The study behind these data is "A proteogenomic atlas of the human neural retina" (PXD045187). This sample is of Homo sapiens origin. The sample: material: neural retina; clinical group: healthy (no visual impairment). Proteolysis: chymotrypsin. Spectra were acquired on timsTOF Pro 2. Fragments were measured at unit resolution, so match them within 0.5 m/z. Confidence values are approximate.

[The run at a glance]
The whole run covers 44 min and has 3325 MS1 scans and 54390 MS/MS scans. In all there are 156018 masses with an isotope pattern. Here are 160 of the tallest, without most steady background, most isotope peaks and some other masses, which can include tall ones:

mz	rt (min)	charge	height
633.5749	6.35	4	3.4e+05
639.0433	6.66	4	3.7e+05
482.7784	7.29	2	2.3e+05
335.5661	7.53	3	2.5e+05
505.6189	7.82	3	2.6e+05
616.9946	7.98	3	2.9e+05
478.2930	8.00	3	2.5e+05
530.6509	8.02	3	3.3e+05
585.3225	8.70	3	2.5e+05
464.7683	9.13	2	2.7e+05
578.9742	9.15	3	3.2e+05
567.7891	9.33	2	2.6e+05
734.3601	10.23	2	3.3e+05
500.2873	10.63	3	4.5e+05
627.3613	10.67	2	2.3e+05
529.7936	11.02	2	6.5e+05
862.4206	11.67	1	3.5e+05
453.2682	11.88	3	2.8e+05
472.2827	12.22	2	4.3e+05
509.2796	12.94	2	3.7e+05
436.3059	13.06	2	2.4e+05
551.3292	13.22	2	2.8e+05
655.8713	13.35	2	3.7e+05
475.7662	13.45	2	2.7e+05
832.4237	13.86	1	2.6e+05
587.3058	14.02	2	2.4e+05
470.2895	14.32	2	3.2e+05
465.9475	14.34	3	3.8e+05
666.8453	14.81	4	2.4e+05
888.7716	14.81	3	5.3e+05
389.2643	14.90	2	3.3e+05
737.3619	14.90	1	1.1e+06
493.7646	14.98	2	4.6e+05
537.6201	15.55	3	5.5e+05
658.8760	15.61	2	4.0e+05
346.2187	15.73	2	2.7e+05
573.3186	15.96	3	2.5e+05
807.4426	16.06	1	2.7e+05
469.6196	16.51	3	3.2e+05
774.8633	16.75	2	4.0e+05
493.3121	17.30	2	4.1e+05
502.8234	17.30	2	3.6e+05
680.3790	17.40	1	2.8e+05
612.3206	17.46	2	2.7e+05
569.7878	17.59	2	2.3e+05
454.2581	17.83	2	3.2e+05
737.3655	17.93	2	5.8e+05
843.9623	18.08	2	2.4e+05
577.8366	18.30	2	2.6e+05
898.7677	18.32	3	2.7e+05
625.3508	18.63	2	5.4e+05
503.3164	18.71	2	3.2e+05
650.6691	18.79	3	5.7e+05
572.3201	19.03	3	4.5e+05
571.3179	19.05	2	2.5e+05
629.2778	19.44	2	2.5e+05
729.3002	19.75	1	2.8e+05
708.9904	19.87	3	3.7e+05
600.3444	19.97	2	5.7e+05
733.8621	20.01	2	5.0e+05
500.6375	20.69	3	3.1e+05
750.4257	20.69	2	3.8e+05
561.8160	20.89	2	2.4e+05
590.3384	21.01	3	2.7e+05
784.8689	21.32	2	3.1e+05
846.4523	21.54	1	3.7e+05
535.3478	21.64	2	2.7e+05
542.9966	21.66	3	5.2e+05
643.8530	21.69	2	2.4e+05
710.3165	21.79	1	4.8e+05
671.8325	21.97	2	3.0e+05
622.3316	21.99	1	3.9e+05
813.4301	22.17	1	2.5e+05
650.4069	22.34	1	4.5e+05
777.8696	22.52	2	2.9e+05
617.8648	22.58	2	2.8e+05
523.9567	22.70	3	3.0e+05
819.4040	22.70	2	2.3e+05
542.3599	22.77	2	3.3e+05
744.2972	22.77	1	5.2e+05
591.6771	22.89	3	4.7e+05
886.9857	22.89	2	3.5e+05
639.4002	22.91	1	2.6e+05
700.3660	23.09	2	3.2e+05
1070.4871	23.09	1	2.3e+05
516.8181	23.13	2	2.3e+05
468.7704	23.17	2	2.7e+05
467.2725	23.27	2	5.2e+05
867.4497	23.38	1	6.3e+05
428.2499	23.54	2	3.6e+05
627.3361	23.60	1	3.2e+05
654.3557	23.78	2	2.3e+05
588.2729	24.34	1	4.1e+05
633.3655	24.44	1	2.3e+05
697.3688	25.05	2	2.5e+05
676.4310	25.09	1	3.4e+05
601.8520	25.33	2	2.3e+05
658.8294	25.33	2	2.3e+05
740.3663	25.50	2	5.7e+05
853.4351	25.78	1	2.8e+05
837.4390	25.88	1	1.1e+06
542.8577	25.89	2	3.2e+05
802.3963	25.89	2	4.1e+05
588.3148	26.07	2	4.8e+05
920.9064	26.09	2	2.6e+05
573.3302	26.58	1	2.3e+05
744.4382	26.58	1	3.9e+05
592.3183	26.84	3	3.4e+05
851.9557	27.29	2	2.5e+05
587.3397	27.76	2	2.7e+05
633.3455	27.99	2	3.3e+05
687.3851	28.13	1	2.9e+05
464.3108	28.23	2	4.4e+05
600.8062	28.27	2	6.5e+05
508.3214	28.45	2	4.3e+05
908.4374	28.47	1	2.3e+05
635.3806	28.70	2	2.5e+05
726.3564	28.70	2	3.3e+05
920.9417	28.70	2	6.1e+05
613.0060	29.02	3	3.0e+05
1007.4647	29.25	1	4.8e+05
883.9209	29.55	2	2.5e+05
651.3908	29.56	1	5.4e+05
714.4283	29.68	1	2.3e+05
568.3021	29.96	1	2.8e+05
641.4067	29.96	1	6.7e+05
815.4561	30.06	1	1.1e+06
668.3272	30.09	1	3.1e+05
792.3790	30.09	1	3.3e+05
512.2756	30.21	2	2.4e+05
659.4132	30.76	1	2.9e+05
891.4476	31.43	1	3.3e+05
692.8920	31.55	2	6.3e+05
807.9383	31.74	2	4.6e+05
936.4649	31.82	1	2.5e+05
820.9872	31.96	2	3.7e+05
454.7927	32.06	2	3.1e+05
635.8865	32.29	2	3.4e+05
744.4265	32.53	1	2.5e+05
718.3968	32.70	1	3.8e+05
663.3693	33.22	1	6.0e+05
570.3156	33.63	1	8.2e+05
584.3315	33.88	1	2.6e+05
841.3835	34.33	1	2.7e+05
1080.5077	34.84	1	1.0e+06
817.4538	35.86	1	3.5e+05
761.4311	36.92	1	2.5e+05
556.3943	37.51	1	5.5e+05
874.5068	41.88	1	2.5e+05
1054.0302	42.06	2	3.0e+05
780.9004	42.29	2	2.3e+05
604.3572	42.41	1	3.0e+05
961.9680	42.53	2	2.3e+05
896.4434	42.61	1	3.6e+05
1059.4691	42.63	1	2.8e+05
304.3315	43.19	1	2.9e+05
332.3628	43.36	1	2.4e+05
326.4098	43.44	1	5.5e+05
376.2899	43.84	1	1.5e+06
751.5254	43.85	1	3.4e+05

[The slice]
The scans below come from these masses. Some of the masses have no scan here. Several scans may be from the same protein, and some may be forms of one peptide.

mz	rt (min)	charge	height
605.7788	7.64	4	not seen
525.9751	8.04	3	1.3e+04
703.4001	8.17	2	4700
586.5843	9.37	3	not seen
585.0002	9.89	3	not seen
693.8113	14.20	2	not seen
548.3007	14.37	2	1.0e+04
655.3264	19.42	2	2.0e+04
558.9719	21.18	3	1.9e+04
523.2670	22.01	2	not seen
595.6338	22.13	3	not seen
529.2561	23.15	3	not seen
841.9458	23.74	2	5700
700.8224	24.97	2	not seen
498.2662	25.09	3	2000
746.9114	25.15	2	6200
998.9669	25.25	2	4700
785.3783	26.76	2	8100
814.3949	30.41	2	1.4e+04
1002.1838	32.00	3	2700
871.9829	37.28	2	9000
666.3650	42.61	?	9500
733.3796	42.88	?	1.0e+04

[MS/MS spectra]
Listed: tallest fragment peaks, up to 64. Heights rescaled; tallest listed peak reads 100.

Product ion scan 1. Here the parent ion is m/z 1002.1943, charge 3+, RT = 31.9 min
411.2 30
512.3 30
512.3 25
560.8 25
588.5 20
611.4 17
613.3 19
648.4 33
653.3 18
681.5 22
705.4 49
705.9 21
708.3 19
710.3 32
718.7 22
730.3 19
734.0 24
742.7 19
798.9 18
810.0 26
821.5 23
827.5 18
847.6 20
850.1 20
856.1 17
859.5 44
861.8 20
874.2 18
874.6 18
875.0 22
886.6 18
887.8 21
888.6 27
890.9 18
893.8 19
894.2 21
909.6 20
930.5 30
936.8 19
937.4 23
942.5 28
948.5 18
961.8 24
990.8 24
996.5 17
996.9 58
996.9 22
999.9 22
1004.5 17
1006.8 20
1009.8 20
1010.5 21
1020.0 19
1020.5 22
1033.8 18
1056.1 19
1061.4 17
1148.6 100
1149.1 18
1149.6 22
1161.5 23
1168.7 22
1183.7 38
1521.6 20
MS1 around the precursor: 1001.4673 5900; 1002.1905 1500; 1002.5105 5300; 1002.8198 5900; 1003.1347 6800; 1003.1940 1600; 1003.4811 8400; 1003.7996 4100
Plausible peptides: {"KGVQGIIVVNTEGIPIKSTMDNPTTTQY": "90%"}
Protein: Dynein light chain roadblock-type 1 (DYNLRB1, Q9NP97)
Fragment matches: 1148.6 b22(2+); 648.4 b13(2+); 710.3 y6; 411.2 y3; 512.3 y4; 810.0 b16(2+); 1056.1 y19(2+); 613.3 y5; 874.2 b17(2+); 948.5 y17(2+); 1033.8 b20(2+); 798.9 y14(2+); 996.5 precursor-18(3+)

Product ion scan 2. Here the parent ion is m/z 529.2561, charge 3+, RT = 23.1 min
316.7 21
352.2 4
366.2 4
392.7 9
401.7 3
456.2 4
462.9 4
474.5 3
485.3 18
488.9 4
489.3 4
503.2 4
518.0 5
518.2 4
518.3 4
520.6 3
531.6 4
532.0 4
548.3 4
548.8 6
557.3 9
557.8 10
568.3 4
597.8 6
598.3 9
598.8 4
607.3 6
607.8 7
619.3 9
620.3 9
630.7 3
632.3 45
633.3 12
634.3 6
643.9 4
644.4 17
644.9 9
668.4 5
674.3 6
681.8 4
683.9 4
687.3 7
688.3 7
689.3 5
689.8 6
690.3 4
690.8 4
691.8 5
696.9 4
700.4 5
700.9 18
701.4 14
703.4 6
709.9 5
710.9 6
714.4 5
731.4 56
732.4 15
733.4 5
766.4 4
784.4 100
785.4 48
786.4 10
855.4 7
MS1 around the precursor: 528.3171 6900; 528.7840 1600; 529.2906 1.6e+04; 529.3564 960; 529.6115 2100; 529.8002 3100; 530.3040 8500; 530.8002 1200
Plausible peptides: {"KNEIM[Oxidation]VAPDKDYF": "99%"}
Protein: Dynein light chain roadblock-type 1 (DYNLRB1, Q9NP97)
Fragment matches: 784.4 y6; 731.4 b6; 785.4 y6 isotope; 632.3 b5; 316.7 b5(2+); 485.3 b4; 732.4 b6 isotope; 633.3 b5 isotope; 392.7 y6(2+) or b7-18(2+); 687.3 y5; 855.4 y7; 607.8 y10(2+); 710.9 b12(2+); 366.2 b6(2+); 401.7 b7(2+)

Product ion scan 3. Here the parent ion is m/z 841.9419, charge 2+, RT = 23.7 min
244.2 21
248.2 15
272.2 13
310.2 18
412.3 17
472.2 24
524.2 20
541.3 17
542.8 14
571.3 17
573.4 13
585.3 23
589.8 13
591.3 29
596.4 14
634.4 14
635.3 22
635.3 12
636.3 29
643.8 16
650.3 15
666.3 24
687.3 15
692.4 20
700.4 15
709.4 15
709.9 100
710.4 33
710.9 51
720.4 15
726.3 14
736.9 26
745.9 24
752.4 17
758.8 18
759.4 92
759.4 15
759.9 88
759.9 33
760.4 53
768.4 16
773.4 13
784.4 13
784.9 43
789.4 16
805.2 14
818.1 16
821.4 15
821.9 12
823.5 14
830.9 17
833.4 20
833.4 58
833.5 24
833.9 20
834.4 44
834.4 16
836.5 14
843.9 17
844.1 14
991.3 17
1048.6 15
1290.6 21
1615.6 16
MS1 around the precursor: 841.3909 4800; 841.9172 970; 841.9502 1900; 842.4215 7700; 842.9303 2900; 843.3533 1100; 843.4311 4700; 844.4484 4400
Plausible peptides: {"DYDKIGKNDAIGKVF": "99%"}
Protein: Synaptotagmin-1 (SYT1, P21579)
Fragment matches: 709.9 b13(2+); 759.4 b14(2+); 833.4 precursor-18(2+); 635.3 b5; 1290.6 b12; 692.4 b6; 991.3 y9; 1048.6 y10; 634.4 y6; 784.4 y14(2+)

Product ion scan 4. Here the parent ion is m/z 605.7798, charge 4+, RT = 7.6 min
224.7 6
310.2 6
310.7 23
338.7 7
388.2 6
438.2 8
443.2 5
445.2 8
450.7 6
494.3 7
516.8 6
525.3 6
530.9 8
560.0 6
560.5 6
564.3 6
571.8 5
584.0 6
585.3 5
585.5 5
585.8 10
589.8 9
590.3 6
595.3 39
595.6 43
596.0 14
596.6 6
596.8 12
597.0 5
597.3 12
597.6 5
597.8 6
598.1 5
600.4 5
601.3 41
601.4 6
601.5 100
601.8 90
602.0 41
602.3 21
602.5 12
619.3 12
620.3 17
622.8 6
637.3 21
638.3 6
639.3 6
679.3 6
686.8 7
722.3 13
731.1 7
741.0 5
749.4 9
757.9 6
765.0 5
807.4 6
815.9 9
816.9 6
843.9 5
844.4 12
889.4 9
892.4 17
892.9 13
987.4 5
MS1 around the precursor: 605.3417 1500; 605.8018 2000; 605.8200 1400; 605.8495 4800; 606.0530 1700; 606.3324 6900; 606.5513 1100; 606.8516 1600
Plausible peptides: {"QAKHGDPGDAAQQEAKHREAEM[Oxidation]": "98%"}
Protein: Programmed cell death protein 5 (PDCD5, O14737)
Fragment matches: 601.5 precursor-18(4+); 595.6 y16(3+); 637.3 b6; 620.3 b6-17; 892.4 y16(2+); 722.3 y12(2+); 619.3 b6-18; 844.4 y15(2+); 889.4 b9-17; 815.9 y14(2+); 686.8 y11(2+); 638.3 b6 isotope; 757.9 y13(2+); 987.4 y8

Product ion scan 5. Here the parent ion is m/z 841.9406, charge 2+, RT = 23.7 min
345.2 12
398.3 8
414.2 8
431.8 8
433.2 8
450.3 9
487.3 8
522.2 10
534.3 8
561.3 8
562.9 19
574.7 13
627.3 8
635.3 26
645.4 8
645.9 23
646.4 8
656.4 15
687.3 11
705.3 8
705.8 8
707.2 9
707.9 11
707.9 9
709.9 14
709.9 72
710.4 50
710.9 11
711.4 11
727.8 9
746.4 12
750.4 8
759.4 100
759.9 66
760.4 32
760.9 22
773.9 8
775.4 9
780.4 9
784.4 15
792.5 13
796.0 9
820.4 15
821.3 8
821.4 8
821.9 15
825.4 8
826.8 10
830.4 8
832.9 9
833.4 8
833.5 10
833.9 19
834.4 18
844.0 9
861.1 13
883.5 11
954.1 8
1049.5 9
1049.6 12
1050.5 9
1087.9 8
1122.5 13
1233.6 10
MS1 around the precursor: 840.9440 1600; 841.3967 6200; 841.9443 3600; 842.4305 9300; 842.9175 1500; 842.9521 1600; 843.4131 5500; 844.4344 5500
The same precursor as scan 3 and at about the same time. Shared peaks include that scan's b5, b13(2+), b14(2+) and y14(2+).
Plausible peptides: {"DYDKIGKNDAIGKVF": "99%"}
Protein: Synaptotagmin-1 (SYT1, P21579)
Fragment matches: 759.4 b14(2+); 709.9 b13(2+); 635.3 b5; 784.4 y14(2+); 820.4 b7; 1049.6 b9; 522.2 b4; 1233.6 b11; 832.9 precursor-18(2+); 1050.5 b9 isotope; 450.3 y4; 433.2 y4-17; 821.3 b7 isotope; 645.4 y12(2+)

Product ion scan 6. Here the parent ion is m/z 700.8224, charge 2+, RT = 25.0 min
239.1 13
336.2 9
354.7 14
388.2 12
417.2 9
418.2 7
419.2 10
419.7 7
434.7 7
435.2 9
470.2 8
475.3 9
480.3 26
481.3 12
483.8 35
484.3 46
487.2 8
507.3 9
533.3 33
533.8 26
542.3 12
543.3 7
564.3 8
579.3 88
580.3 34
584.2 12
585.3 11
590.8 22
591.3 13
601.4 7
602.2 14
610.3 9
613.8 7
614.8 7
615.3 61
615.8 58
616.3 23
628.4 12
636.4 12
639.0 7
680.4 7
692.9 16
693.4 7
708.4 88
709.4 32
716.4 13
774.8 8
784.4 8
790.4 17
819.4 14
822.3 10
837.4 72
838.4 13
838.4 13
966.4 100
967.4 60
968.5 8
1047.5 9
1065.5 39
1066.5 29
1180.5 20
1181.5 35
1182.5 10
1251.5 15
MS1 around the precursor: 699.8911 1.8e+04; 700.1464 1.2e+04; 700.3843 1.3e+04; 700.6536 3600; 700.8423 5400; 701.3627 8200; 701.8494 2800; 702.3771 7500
Plausible peptides: {"HTLQVEEEVDAM": "99%"}
Protein: Synaptotagmin-1 (SYT1, P21579)
Fragment matches: 966.4 b8; 708.4 b6; 579.3 b5; 837.4 b7; 967.4 b8 isotope; 1065.5 b9; 483.8 b8(2+); 580.3 b5 isotope; 533.3 b9(2+); 709.4 b6 isotope; 1066.5 b9 isotope; 480.3 b4; 590.8 b10(2+); 1180.5 b10; 1251.5 b11; 819.4 b7-18; 354.7 b6(2+); 838.4 b7 isotope; 239.1 b2; 419.2 b7(2+); 822.3 y7; 1047.5 b9-18; 336.2 y3; 435.2 y4; 417.2 y4-18; 564.3 y5; 693.4 y6; 680.4 a6

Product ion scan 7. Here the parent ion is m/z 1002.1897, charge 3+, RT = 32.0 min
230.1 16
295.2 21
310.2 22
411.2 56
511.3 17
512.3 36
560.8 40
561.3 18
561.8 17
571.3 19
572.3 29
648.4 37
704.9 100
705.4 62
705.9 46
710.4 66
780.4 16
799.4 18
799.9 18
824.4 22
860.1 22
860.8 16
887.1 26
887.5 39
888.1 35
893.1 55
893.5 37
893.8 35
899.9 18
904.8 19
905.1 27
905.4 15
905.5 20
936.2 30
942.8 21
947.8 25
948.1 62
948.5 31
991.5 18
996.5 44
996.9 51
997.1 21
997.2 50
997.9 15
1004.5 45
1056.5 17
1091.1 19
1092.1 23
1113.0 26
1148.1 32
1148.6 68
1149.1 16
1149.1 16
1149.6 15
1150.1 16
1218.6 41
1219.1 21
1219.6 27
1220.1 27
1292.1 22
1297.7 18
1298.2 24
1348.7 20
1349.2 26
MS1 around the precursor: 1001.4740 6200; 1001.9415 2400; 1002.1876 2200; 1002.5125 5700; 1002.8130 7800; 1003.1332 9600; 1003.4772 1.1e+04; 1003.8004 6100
Same precursor as scan 1 and at about the same time. Recurring here: that scan's b13(2+), b22(2+), y3, y4, y6, y17(2+) and y19(2+).
Plausible peptides: {"KGVQGIIVVNTEGIPIKSTMDNPTTTQY": "90%"}
Protein: Dynein light chain roadblock-type 1 (DYNLRB1, Q9NP97)
Fragment matches: 704.9 b14(2+); 1148.6 b22(2+); 710.4 y6; 411.2 y3; 996.5 precursor-18(3+); 648.4 b13(2+); 512.3 y4; 948.5 y17(2+); 1298.2 b25(2+); 310.2 y2; 824.4 y7; 1348.7 b26(2+); 1091.1 b21(2+); 1056.5 y19(2+)

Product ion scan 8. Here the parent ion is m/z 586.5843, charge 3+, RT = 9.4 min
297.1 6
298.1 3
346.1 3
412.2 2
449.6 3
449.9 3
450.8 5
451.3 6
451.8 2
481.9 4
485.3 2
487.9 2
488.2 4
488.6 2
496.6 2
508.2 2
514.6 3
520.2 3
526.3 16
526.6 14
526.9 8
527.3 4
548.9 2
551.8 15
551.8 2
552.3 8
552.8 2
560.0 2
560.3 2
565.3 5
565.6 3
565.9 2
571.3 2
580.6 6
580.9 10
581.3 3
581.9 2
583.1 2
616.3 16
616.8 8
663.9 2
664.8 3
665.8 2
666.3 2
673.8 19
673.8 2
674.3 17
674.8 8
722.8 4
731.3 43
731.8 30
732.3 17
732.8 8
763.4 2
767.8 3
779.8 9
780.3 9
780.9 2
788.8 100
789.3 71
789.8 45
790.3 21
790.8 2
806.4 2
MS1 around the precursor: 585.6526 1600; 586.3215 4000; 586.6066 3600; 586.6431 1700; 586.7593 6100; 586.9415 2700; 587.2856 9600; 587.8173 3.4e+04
Plausible peptides: {"NRRKVMDSDEDDDY": "99%"}
Protein: Programmed cell death protein 5 (PDCD5, O14737)
Fragment matches: 788.8 b13(2+); 731.3 b12(2+); 673.8 b11(2+); 526.3 b13(3+); 616.3 b10(2+); 551.8 b9(2+); 580.9 precursor-18(3+); 779.8 b13-18(2+); 297.1 y2; 450.8 b7(2+)

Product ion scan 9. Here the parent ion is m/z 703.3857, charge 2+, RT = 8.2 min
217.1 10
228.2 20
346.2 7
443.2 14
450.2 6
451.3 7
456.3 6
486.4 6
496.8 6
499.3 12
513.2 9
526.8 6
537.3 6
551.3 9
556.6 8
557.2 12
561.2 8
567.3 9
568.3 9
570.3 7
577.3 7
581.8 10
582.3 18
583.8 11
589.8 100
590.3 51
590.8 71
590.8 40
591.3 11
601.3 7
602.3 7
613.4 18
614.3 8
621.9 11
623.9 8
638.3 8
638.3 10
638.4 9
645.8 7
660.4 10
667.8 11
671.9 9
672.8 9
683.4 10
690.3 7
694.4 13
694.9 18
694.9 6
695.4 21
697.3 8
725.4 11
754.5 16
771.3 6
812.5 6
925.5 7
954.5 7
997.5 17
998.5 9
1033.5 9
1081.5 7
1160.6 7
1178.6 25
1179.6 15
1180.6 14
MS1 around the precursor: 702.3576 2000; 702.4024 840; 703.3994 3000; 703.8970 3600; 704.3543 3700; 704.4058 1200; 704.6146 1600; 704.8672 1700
Plausible peptides: {"VKPEKTKAVENY": "60%", "TPQEGGLRAARLH": "5%"}
The fragments do not clearly separate these candidates.
Protein: Programmed cell death protein 5 (PDCD5, O14737), if the peptide is right
Fragment matches, taking the likeliest candidate: 589.8 y10(2+); 1178.6 y10; 228.2 b2; 582.3 b5; 1179.6 y10 isotope; 694.4 precursor-18(2+); 683.4 b6; 577.3 y5-18; 1160.6 y10-18; 1081.5 y9

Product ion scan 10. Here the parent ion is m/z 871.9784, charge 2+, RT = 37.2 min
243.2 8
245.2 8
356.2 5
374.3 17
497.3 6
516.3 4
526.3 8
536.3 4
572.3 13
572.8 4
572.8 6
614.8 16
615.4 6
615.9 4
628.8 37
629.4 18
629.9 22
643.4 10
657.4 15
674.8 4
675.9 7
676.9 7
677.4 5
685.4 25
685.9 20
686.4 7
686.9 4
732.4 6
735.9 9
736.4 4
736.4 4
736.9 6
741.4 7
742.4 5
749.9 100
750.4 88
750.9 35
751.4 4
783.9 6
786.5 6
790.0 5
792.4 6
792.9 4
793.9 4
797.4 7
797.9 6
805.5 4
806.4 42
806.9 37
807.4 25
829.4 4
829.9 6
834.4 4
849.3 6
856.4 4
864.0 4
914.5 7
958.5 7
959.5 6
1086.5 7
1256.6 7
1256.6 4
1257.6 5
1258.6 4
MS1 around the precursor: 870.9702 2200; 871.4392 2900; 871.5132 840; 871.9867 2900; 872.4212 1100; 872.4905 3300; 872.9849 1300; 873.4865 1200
Plausible peptides: {"GQLSEKVSEQGLIEIL": "99%"}
Protein: Programmed cell death protein 5 (PDCD5, O14737)
Fragment matches: 749.9 b14(2+); 806.4 b15(2+); 628.8 b12(2+); 685.4 b13(2+); 374.3 y3; 614.8 y11(2+); 657.4 y6; 572.3 b11(2+); 643.4 b6; 245.2 y2; 914.5 y8; 958.5 b9; 1086.5 b10; 1256.6 b12; 497.3 b5-18; 615.4 a6; 356.2 y3-18; 742.4 b7; 829.4 b8

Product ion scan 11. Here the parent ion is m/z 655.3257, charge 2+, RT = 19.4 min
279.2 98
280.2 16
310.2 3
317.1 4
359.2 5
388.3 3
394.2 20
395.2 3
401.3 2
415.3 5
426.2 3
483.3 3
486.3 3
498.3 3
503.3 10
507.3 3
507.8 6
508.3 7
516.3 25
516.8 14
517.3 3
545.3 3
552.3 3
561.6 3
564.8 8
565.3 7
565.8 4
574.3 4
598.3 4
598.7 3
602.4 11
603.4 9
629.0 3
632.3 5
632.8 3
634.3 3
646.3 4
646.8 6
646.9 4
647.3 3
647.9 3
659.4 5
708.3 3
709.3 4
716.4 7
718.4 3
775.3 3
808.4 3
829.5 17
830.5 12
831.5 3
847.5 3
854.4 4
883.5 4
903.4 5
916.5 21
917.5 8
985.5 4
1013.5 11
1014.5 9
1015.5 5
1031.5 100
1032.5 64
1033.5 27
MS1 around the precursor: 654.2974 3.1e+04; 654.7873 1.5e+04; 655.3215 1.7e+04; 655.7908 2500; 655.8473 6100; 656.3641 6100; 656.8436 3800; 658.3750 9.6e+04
Plausible peptides: {"KKMDVGGLSDPY": "99%"}
Protein: Synaptotagmin-1 (SYT1, P21579) (or a close relative)
Fragment matches: 1031.5 b10; 279.2 y2; 1032.5 b10 isotope; 516.3 b10(2+); 916.5 b9; 394.2 y3; 829.5 b8; 602.4 b5; 1013.5 b10-18; 503.3 b4; 917.5 b9 isotope; 716.4 b7; 659.4 b6; 574.3 a5; 388.3 b3; 395.2 y3 isotope; 486.3 b4-17; 708.3 y7

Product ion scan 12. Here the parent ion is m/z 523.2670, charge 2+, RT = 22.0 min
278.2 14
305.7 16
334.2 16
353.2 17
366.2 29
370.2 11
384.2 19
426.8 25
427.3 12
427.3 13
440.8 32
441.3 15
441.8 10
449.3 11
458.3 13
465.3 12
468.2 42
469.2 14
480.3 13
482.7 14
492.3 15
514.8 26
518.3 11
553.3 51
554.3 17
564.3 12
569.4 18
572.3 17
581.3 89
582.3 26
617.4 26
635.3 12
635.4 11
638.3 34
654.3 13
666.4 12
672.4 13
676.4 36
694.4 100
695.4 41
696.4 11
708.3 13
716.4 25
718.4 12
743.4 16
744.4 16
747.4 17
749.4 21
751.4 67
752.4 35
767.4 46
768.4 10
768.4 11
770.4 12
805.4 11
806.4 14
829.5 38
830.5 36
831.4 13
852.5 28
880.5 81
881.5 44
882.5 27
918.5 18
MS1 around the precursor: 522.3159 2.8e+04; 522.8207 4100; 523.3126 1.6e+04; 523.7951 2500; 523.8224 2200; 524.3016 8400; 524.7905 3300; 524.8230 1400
Plausible peptides: {"SKHDIIGEF": "99%"}
Protein: Synaptotagmin-1 (SYT1, P21579)
Fragment matches: 694.4 b6; 581.3 b5; 880.5 b8; 751.4 b7; 881.5 b8 isotope; 468.2 b4; 695.4 b6 isotope; 676.4 b6-18; 752.4 b7 isotope; 440.8 b8(2+); 582.3 b5 isotope; 353.2 b3; 334.2 y3-18; 469.2 b4 isotope; 564.3 b5-17; 465.3 y4

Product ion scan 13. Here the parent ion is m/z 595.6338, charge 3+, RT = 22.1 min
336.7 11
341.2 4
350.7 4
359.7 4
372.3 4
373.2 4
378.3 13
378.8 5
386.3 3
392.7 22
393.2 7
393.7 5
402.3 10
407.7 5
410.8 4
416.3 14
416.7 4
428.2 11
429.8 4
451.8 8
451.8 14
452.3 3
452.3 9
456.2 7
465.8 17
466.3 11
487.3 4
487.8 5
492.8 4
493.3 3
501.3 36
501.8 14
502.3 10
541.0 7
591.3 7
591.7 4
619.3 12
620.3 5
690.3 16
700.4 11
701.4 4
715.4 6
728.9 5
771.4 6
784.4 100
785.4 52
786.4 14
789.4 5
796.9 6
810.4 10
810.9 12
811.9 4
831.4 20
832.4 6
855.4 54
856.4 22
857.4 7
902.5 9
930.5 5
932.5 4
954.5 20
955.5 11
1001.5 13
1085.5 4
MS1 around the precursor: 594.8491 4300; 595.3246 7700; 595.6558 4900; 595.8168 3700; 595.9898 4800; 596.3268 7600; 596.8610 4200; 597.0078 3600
Relative to scan 2, the neutral mass is about 199.13 Da heavier. The peaks in common include scan 2's y6 and y7. Shifted by that mass, divided by the ion's charge: that scan's b5 to 831.4 (b7 here), b5(2+) to 416.3 (b7(2+) here), b6 to 930.5 (b8 here), b6(2+) to 465.8 (b8(2+) here), b7(2+) to 501.3 (b9(2+) here).
Plausible peptides: {"SKKNEIMVAPDKDYF": "99%"}
Protein: Dynein light chain roadblock-type 1 (DYNLRB1, Q9NP97)
Fragment matches: 784.4 y6; 855.4 y7; 501.3 b9(2+); 856.4 y7 isotope; 392.7 y6(2+); 831.4 b7; 954.5 y8; 465.8 b8(2+); 416.3 b7(2+); 1001.5 b9; 955.5 y8 isotope; 428.2 y7(2+); 700.4 b6; 810.4 b14(2+); 832.4 b7 isotope; 728.9 b13(2+); 930.5 b8; 350.7 b6(2+); 701.4 b6 isotope; 1085.5 y9

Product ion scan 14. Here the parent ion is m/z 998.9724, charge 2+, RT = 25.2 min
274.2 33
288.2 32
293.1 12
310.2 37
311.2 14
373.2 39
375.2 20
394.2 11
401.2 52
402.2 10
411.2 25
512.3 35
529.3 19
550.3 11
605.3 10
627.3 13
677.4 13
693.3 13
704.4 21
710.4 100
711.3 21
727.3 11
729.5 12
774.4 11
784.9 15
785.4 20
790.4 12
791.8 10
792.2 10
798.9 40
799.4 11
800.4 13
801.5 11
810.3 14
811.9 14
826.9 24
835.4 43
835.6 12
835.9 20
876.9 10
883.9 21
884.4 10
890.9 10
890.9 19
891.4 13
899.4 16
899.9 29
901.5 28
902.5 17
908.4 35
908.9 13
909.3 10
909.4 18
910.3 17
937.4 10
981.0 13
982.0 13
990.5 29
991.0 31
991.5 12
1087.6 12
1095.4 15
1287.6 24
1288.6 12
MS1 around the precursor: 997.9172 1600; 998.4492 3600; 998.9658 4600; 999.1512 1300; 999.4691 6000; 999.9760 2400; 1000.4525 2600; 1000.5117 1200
Relative to scan 7, this peptide measures about 1007.62 Da lighter. The peaks in common include that scan's y2, y3, y4 and y6.
Plausible peptides: {"TEGIPIKSTMDNPTTTQY": "99%"}
Protein: Dynein light chain roadblock-type 1 (DYNLRB1, Q9NP97)
Fragment matches: 710.4 y6; 401.2 b4; 798.9 y14(2+); 373.2 a4; 310.2 y2; 908.4 b17(2+); 512.3 y4; 288.2 b3; 991.0 precursor-17(2+); 411.2 y3; 1287.6 b12; 711.3 y6 isotope; 883.9 y16(2+); 1288.6 b12 isotope; 293.1 y2-17; 394.2 y3-17; 402.2 b4 isotope

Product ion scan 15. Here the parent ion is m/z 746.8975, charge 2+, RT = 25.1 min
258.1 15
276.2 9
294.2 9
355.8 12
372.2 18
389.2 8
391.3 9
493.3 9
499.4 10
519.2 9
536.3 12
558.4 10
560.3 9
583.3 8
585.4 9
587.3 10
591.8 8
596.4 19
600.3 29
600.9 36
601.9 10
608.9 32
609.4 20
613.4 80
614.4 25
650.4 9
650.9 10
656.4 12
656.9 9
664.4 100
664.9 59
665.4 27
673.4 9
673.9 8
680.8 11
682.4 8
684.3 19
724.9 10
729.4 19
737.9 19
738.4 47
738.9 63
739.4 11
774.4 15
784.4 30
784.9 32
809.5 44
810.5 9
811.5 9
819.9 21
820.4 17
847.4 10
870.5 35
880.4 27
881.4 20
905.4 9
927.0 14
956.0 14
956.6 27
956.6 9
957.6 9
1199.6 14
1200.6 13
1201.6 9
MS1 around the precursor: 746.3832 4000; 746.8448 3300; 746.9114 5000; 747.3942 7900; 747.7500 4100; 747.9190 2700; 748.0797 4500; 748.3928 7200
Plausible peptides: {"RKTLNPVFNEQF": "99%"}
Protein: Synaptotagmin-1 (SYT1, P21579)
Fragment matches: 664.4 b11(2+); 613.4 b5; 809.5 b7; 956.6 b8; 880.4 y7; 614.4 b5 isotope; 737.9 precursor-18(2+); 684.3 y5; 596.4 b5-17; 1199.6 b10; 1200.6 b10 isotope; 499.4 b4; 810.5 b7 isotope; 294.2 y2; 585.4 a5; 276.2 y2-18; 519.2 y4-18

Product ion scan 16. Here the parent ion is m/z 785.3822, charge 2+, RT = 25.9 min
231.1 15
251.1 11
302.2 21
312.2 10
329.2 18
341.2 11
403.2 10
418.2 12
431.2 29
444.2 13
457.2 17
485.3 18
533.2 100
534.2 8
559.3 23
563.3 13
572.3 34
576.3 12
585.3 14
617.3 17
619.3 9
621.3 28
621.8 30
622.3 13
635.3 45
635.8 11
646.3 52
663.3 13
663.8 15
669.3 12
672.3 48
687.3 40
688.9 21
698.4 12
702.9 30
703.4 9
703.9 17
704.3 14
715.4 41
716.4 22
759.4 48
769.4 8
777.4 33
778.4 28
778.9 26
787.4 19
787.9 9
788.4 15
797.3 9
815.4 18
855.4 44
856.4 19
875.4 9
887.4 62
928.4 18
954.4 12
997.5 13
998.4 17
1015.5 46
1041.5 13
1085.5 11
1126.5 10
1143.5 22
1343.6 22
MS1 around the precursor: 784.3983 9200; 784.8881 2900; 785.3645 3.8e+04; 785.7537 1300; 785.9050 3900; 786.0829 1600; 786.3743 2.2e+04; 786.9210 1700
Against scan 2, this peptide measures about 16.00 Da lighter. The peaks in common include that scan's b4, y5 and y7. Shifted by that mass: that scan's b6 to 715.4.
Plausible peptides: {"KNEIMVAPDKDYF": "99%"}
Protein: Dynein light chain roadblock-type 1 (DYNLRB1, Q9NP97)
Fragment matches: 855.4 y7; 715.4 b6; 687.3 y5; 572.3 y4; 716.4 b6 isotope; 856.4 y7 isotope; 329.2 y2; 485.3 b4; 998.4 b9; 457.2 a4; 444.2 y3; 954.4 y8; 669.3 y5-18; 698.4 b6-17; 1085.5 y9; 1126.5 b10; 769.4 b7-17

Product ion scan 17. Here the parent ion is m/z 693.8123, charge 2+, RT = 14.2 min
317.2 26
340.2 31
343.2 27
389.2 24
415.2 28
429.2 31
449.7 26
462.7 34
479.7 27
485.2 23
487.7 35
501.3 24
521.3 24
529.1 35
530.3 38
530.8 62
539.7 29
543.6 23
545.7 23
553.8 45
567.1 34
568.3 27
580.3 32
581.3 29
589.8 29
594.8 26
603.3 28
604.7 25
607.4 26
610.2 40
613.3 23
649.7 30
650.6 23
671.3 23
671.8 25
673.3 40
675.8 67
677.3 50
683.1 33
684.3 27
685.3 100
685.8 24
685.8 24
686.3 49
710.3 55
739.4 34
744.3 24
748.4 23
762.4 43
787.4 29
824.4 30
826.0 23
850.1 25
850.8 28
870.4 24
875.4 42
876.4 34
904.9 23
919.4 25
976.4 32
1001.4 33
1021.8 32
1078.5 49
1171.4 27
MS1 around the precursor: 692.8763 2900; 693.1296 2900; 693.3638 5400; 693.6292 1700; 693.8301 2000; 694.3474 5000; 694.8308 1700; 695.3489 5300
Plausible peptides: {"KSTMDNPTTTQY": "99%"}
Protein: Dynein light chain roadblock-type 1 (DYNLRB1, Q9NP97)
Fragment matches: 710.3 y6; 677.3 b6; 875.4 b8; 976.4 b9; 824.4 y7; 1171.4 y10; 317.2 b3; 613.3 y5

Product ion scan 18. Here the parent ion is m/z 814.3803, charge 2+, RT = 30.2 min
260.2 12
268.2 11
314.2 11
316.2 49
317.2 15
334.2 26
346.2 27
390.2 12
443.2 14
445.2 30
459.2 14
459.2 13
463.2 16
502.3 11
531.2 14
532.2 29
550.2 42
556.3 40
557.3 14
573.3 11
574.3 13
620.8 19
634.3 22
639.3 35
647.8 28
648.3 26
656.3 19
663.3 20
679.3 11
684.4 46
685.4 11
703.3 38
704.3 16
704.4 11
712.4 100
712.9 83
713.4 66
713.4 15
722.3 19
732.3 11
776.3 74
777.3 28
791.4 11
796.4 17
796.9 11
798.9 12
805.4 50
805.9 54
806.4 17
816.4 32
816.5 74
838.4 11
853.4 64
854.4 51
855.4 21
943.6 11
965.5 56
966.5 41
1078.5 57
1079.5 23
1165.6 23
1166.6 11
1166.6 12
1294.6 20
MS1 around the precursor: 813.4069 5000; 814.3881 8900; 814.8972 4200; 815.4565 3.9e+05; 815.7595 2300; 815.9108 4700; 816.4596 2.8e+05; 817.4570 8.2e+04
Plausible peptides: {"LATEGDHLQLSEEW": "99%"}
Protein: Palmitoyl-protein thioesterase 1 (PPT1, P50897)
Fragment matches: 712.4 b13(2+); 1078.5 b10; 965.5 b9; 805.4 precursor-18(2+); 550.2 y4; 966.5 b9 isotope; 532.2 y4-18; 334.2 y2; 1079.5 b10 isotope; 1165.6 b11; 663.3 y5; 1294.6 b12; 722.3 y12(2+); 463.2 y3; 1166.6 b11 isotope; 791.4 y6; 268.2 b3-18

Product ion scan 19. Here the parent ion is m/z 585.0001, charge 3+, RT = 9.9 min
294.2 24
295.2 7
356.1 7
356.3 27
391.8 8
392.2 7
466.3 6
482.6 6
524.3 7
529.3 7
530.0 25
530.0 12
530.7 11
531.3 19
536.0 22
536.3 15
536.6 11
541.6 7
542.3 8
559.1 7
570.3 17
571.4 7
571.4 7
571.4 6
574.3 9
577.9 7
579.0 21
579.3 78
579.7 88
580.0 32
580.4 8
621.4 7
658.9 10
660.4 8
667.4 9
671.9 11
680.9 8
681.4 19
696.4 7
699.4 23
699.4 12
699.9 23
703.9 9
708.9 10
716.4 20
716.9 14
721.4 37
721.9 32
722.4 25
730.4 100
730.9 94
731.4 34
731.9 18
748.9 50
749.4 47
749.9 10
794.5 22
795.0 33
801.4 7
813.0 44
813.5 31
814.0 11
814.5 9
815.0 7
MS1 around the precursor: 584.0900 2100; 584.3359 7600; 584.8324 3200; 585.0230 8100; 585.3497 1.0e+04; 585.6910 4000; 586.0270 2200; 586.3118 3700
Plausible peptides: {"KKVSQQTEKTTTVKF": "99%"}
Protein: Programmed cell death protein 5 (PDCD5, O14737)
Fragment matches: 730.4 b13(2+); 579.3 precursor-18(3+); 748.9 y13(2+); 813.0 y14(2+); 580.0 b10(2+); 356.3 b3; 294.2 y2; 699.4 b6 or y12(2+); 794.5 b14(2+); 680.9 b12(2+); 529.3 b9(2+); 696.4 y6

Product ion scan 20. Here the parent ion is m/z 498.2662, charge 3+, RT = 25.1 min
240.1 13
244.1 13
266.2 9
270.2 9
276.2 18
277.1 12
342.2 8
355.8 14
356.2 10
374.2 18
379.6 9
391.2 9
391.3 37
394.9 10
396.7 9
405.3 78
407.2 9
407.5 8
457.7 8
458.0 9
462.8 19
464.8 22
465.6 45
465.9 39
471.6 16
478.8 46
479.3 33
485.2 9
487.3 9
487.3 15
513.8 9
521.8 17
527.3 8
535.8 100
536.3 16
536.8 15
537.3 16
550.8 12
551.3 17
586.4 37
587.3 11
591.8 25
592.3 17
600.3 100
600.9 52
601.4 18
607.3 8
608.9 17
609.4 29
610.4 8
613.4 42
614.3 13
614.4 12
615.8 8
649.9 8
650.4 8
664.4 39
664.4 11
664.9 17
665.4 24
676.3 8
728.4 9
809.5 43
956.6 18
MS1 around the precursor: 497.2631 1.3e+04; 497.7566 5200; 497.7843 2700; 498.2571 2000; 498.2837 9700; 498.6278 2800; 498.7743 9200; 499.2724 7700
The same neutral mass as scan 15, in a different charge state and at about the same time. Shared peaks include that scan's b5, b7, b8 and b11(2+).
Plausible peptides: {"RKTLNPVFNEQF": "99%"}
Protein: Synaptotagmin-1 (SYT1, P21579)
Fragment matches: 535.8 b9(2+); 600.3 b10(2+); 405.3 b7(2+); 478.8 b8(2+); 809.5 b7; 613.4 b5; 664.4 b11(2+); 276.2 y2-18; 956.6 b8; 537.3 y4; 355.8 b6(2+); 614.3 b5 isotope

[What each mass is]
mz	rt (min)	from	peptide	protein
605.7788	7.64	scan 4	QAKHGDPGDAAQQEAKHREAEM[Oxidation]	PDCD5
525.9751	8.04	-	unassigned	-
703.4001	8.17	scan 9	VKPEKTKAVENY (uncertain)	PDCD5, if the peptide is right
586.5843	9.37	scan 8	NRRKVMDSDEDDDY	PDCD5
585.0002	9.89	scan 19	KKVSQQTEKTTTVKF	PDCD5
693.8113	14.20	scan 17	KSTMDNPTTTQY	DYNLRB1
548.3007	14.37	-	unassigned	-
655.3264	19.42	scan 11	KKMDVGGLSDPY	SYT1 (or a close relative)
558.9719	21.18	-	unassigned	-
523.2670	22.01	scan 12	SKHDIIGEF	SYT1
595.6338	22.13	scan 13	SKKNEIMVAPDKDYF	DYNLRB1
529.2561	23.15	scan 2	KNEIM[Oxidation]VAPDKDYF	DYNLRB1
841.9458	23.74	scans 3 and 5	DYDKIGKNDAIGKVF	SYT1
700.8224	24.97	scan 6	HTLQVEEEVDAM	SYT1
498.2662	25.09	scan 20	RKTLNPVFNEQF	SYT1
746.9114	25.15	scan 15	RKTLNPVFNEQF	SYT1
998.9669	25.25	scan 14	TEGIPIKSTMDNPTTTQY	DYNLRB1
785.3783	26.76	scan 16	KNEIMVAPDKDYF	DYNLRB1
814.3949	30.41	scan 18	LATEGDHLQLSEEW	PPT1
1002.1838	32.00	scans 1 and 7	KGVQGIIVVNTEGIPIKSTMDNPTTTQY	DYNLRB1
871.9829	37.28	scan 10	GQLSEKVSEQGLIEIL	PDCD5
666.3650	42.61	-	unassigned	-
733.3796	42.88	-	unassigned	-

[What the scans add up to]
- Scans 1, 2, 7, 13, 14, 16 and 17: 5 peptides of Dynein light chain roadblock-type 1 (DYNLRB1, Q9NP97). These scans cover residues 15-42 and 73-87 of its 96 residues.
- Scans 3, 5, 6, 11, 12, 15 and 20: 5 peptides of Synaptotagmin-1 (SYT1, P21579). These scans cover residues 200-211, 236-244, 301-312, 364-378 and 406-417 of its 422 residues. 1 of the peptides could also come from a close relative.
- Scans 4, 8, 10 and 19: 4 peptides of Programmed cell death protein 5 (PDCD5, O14737). These scans cover residues 18-39 and 81-125 of its 125 residues. Scan 9 may belong here too.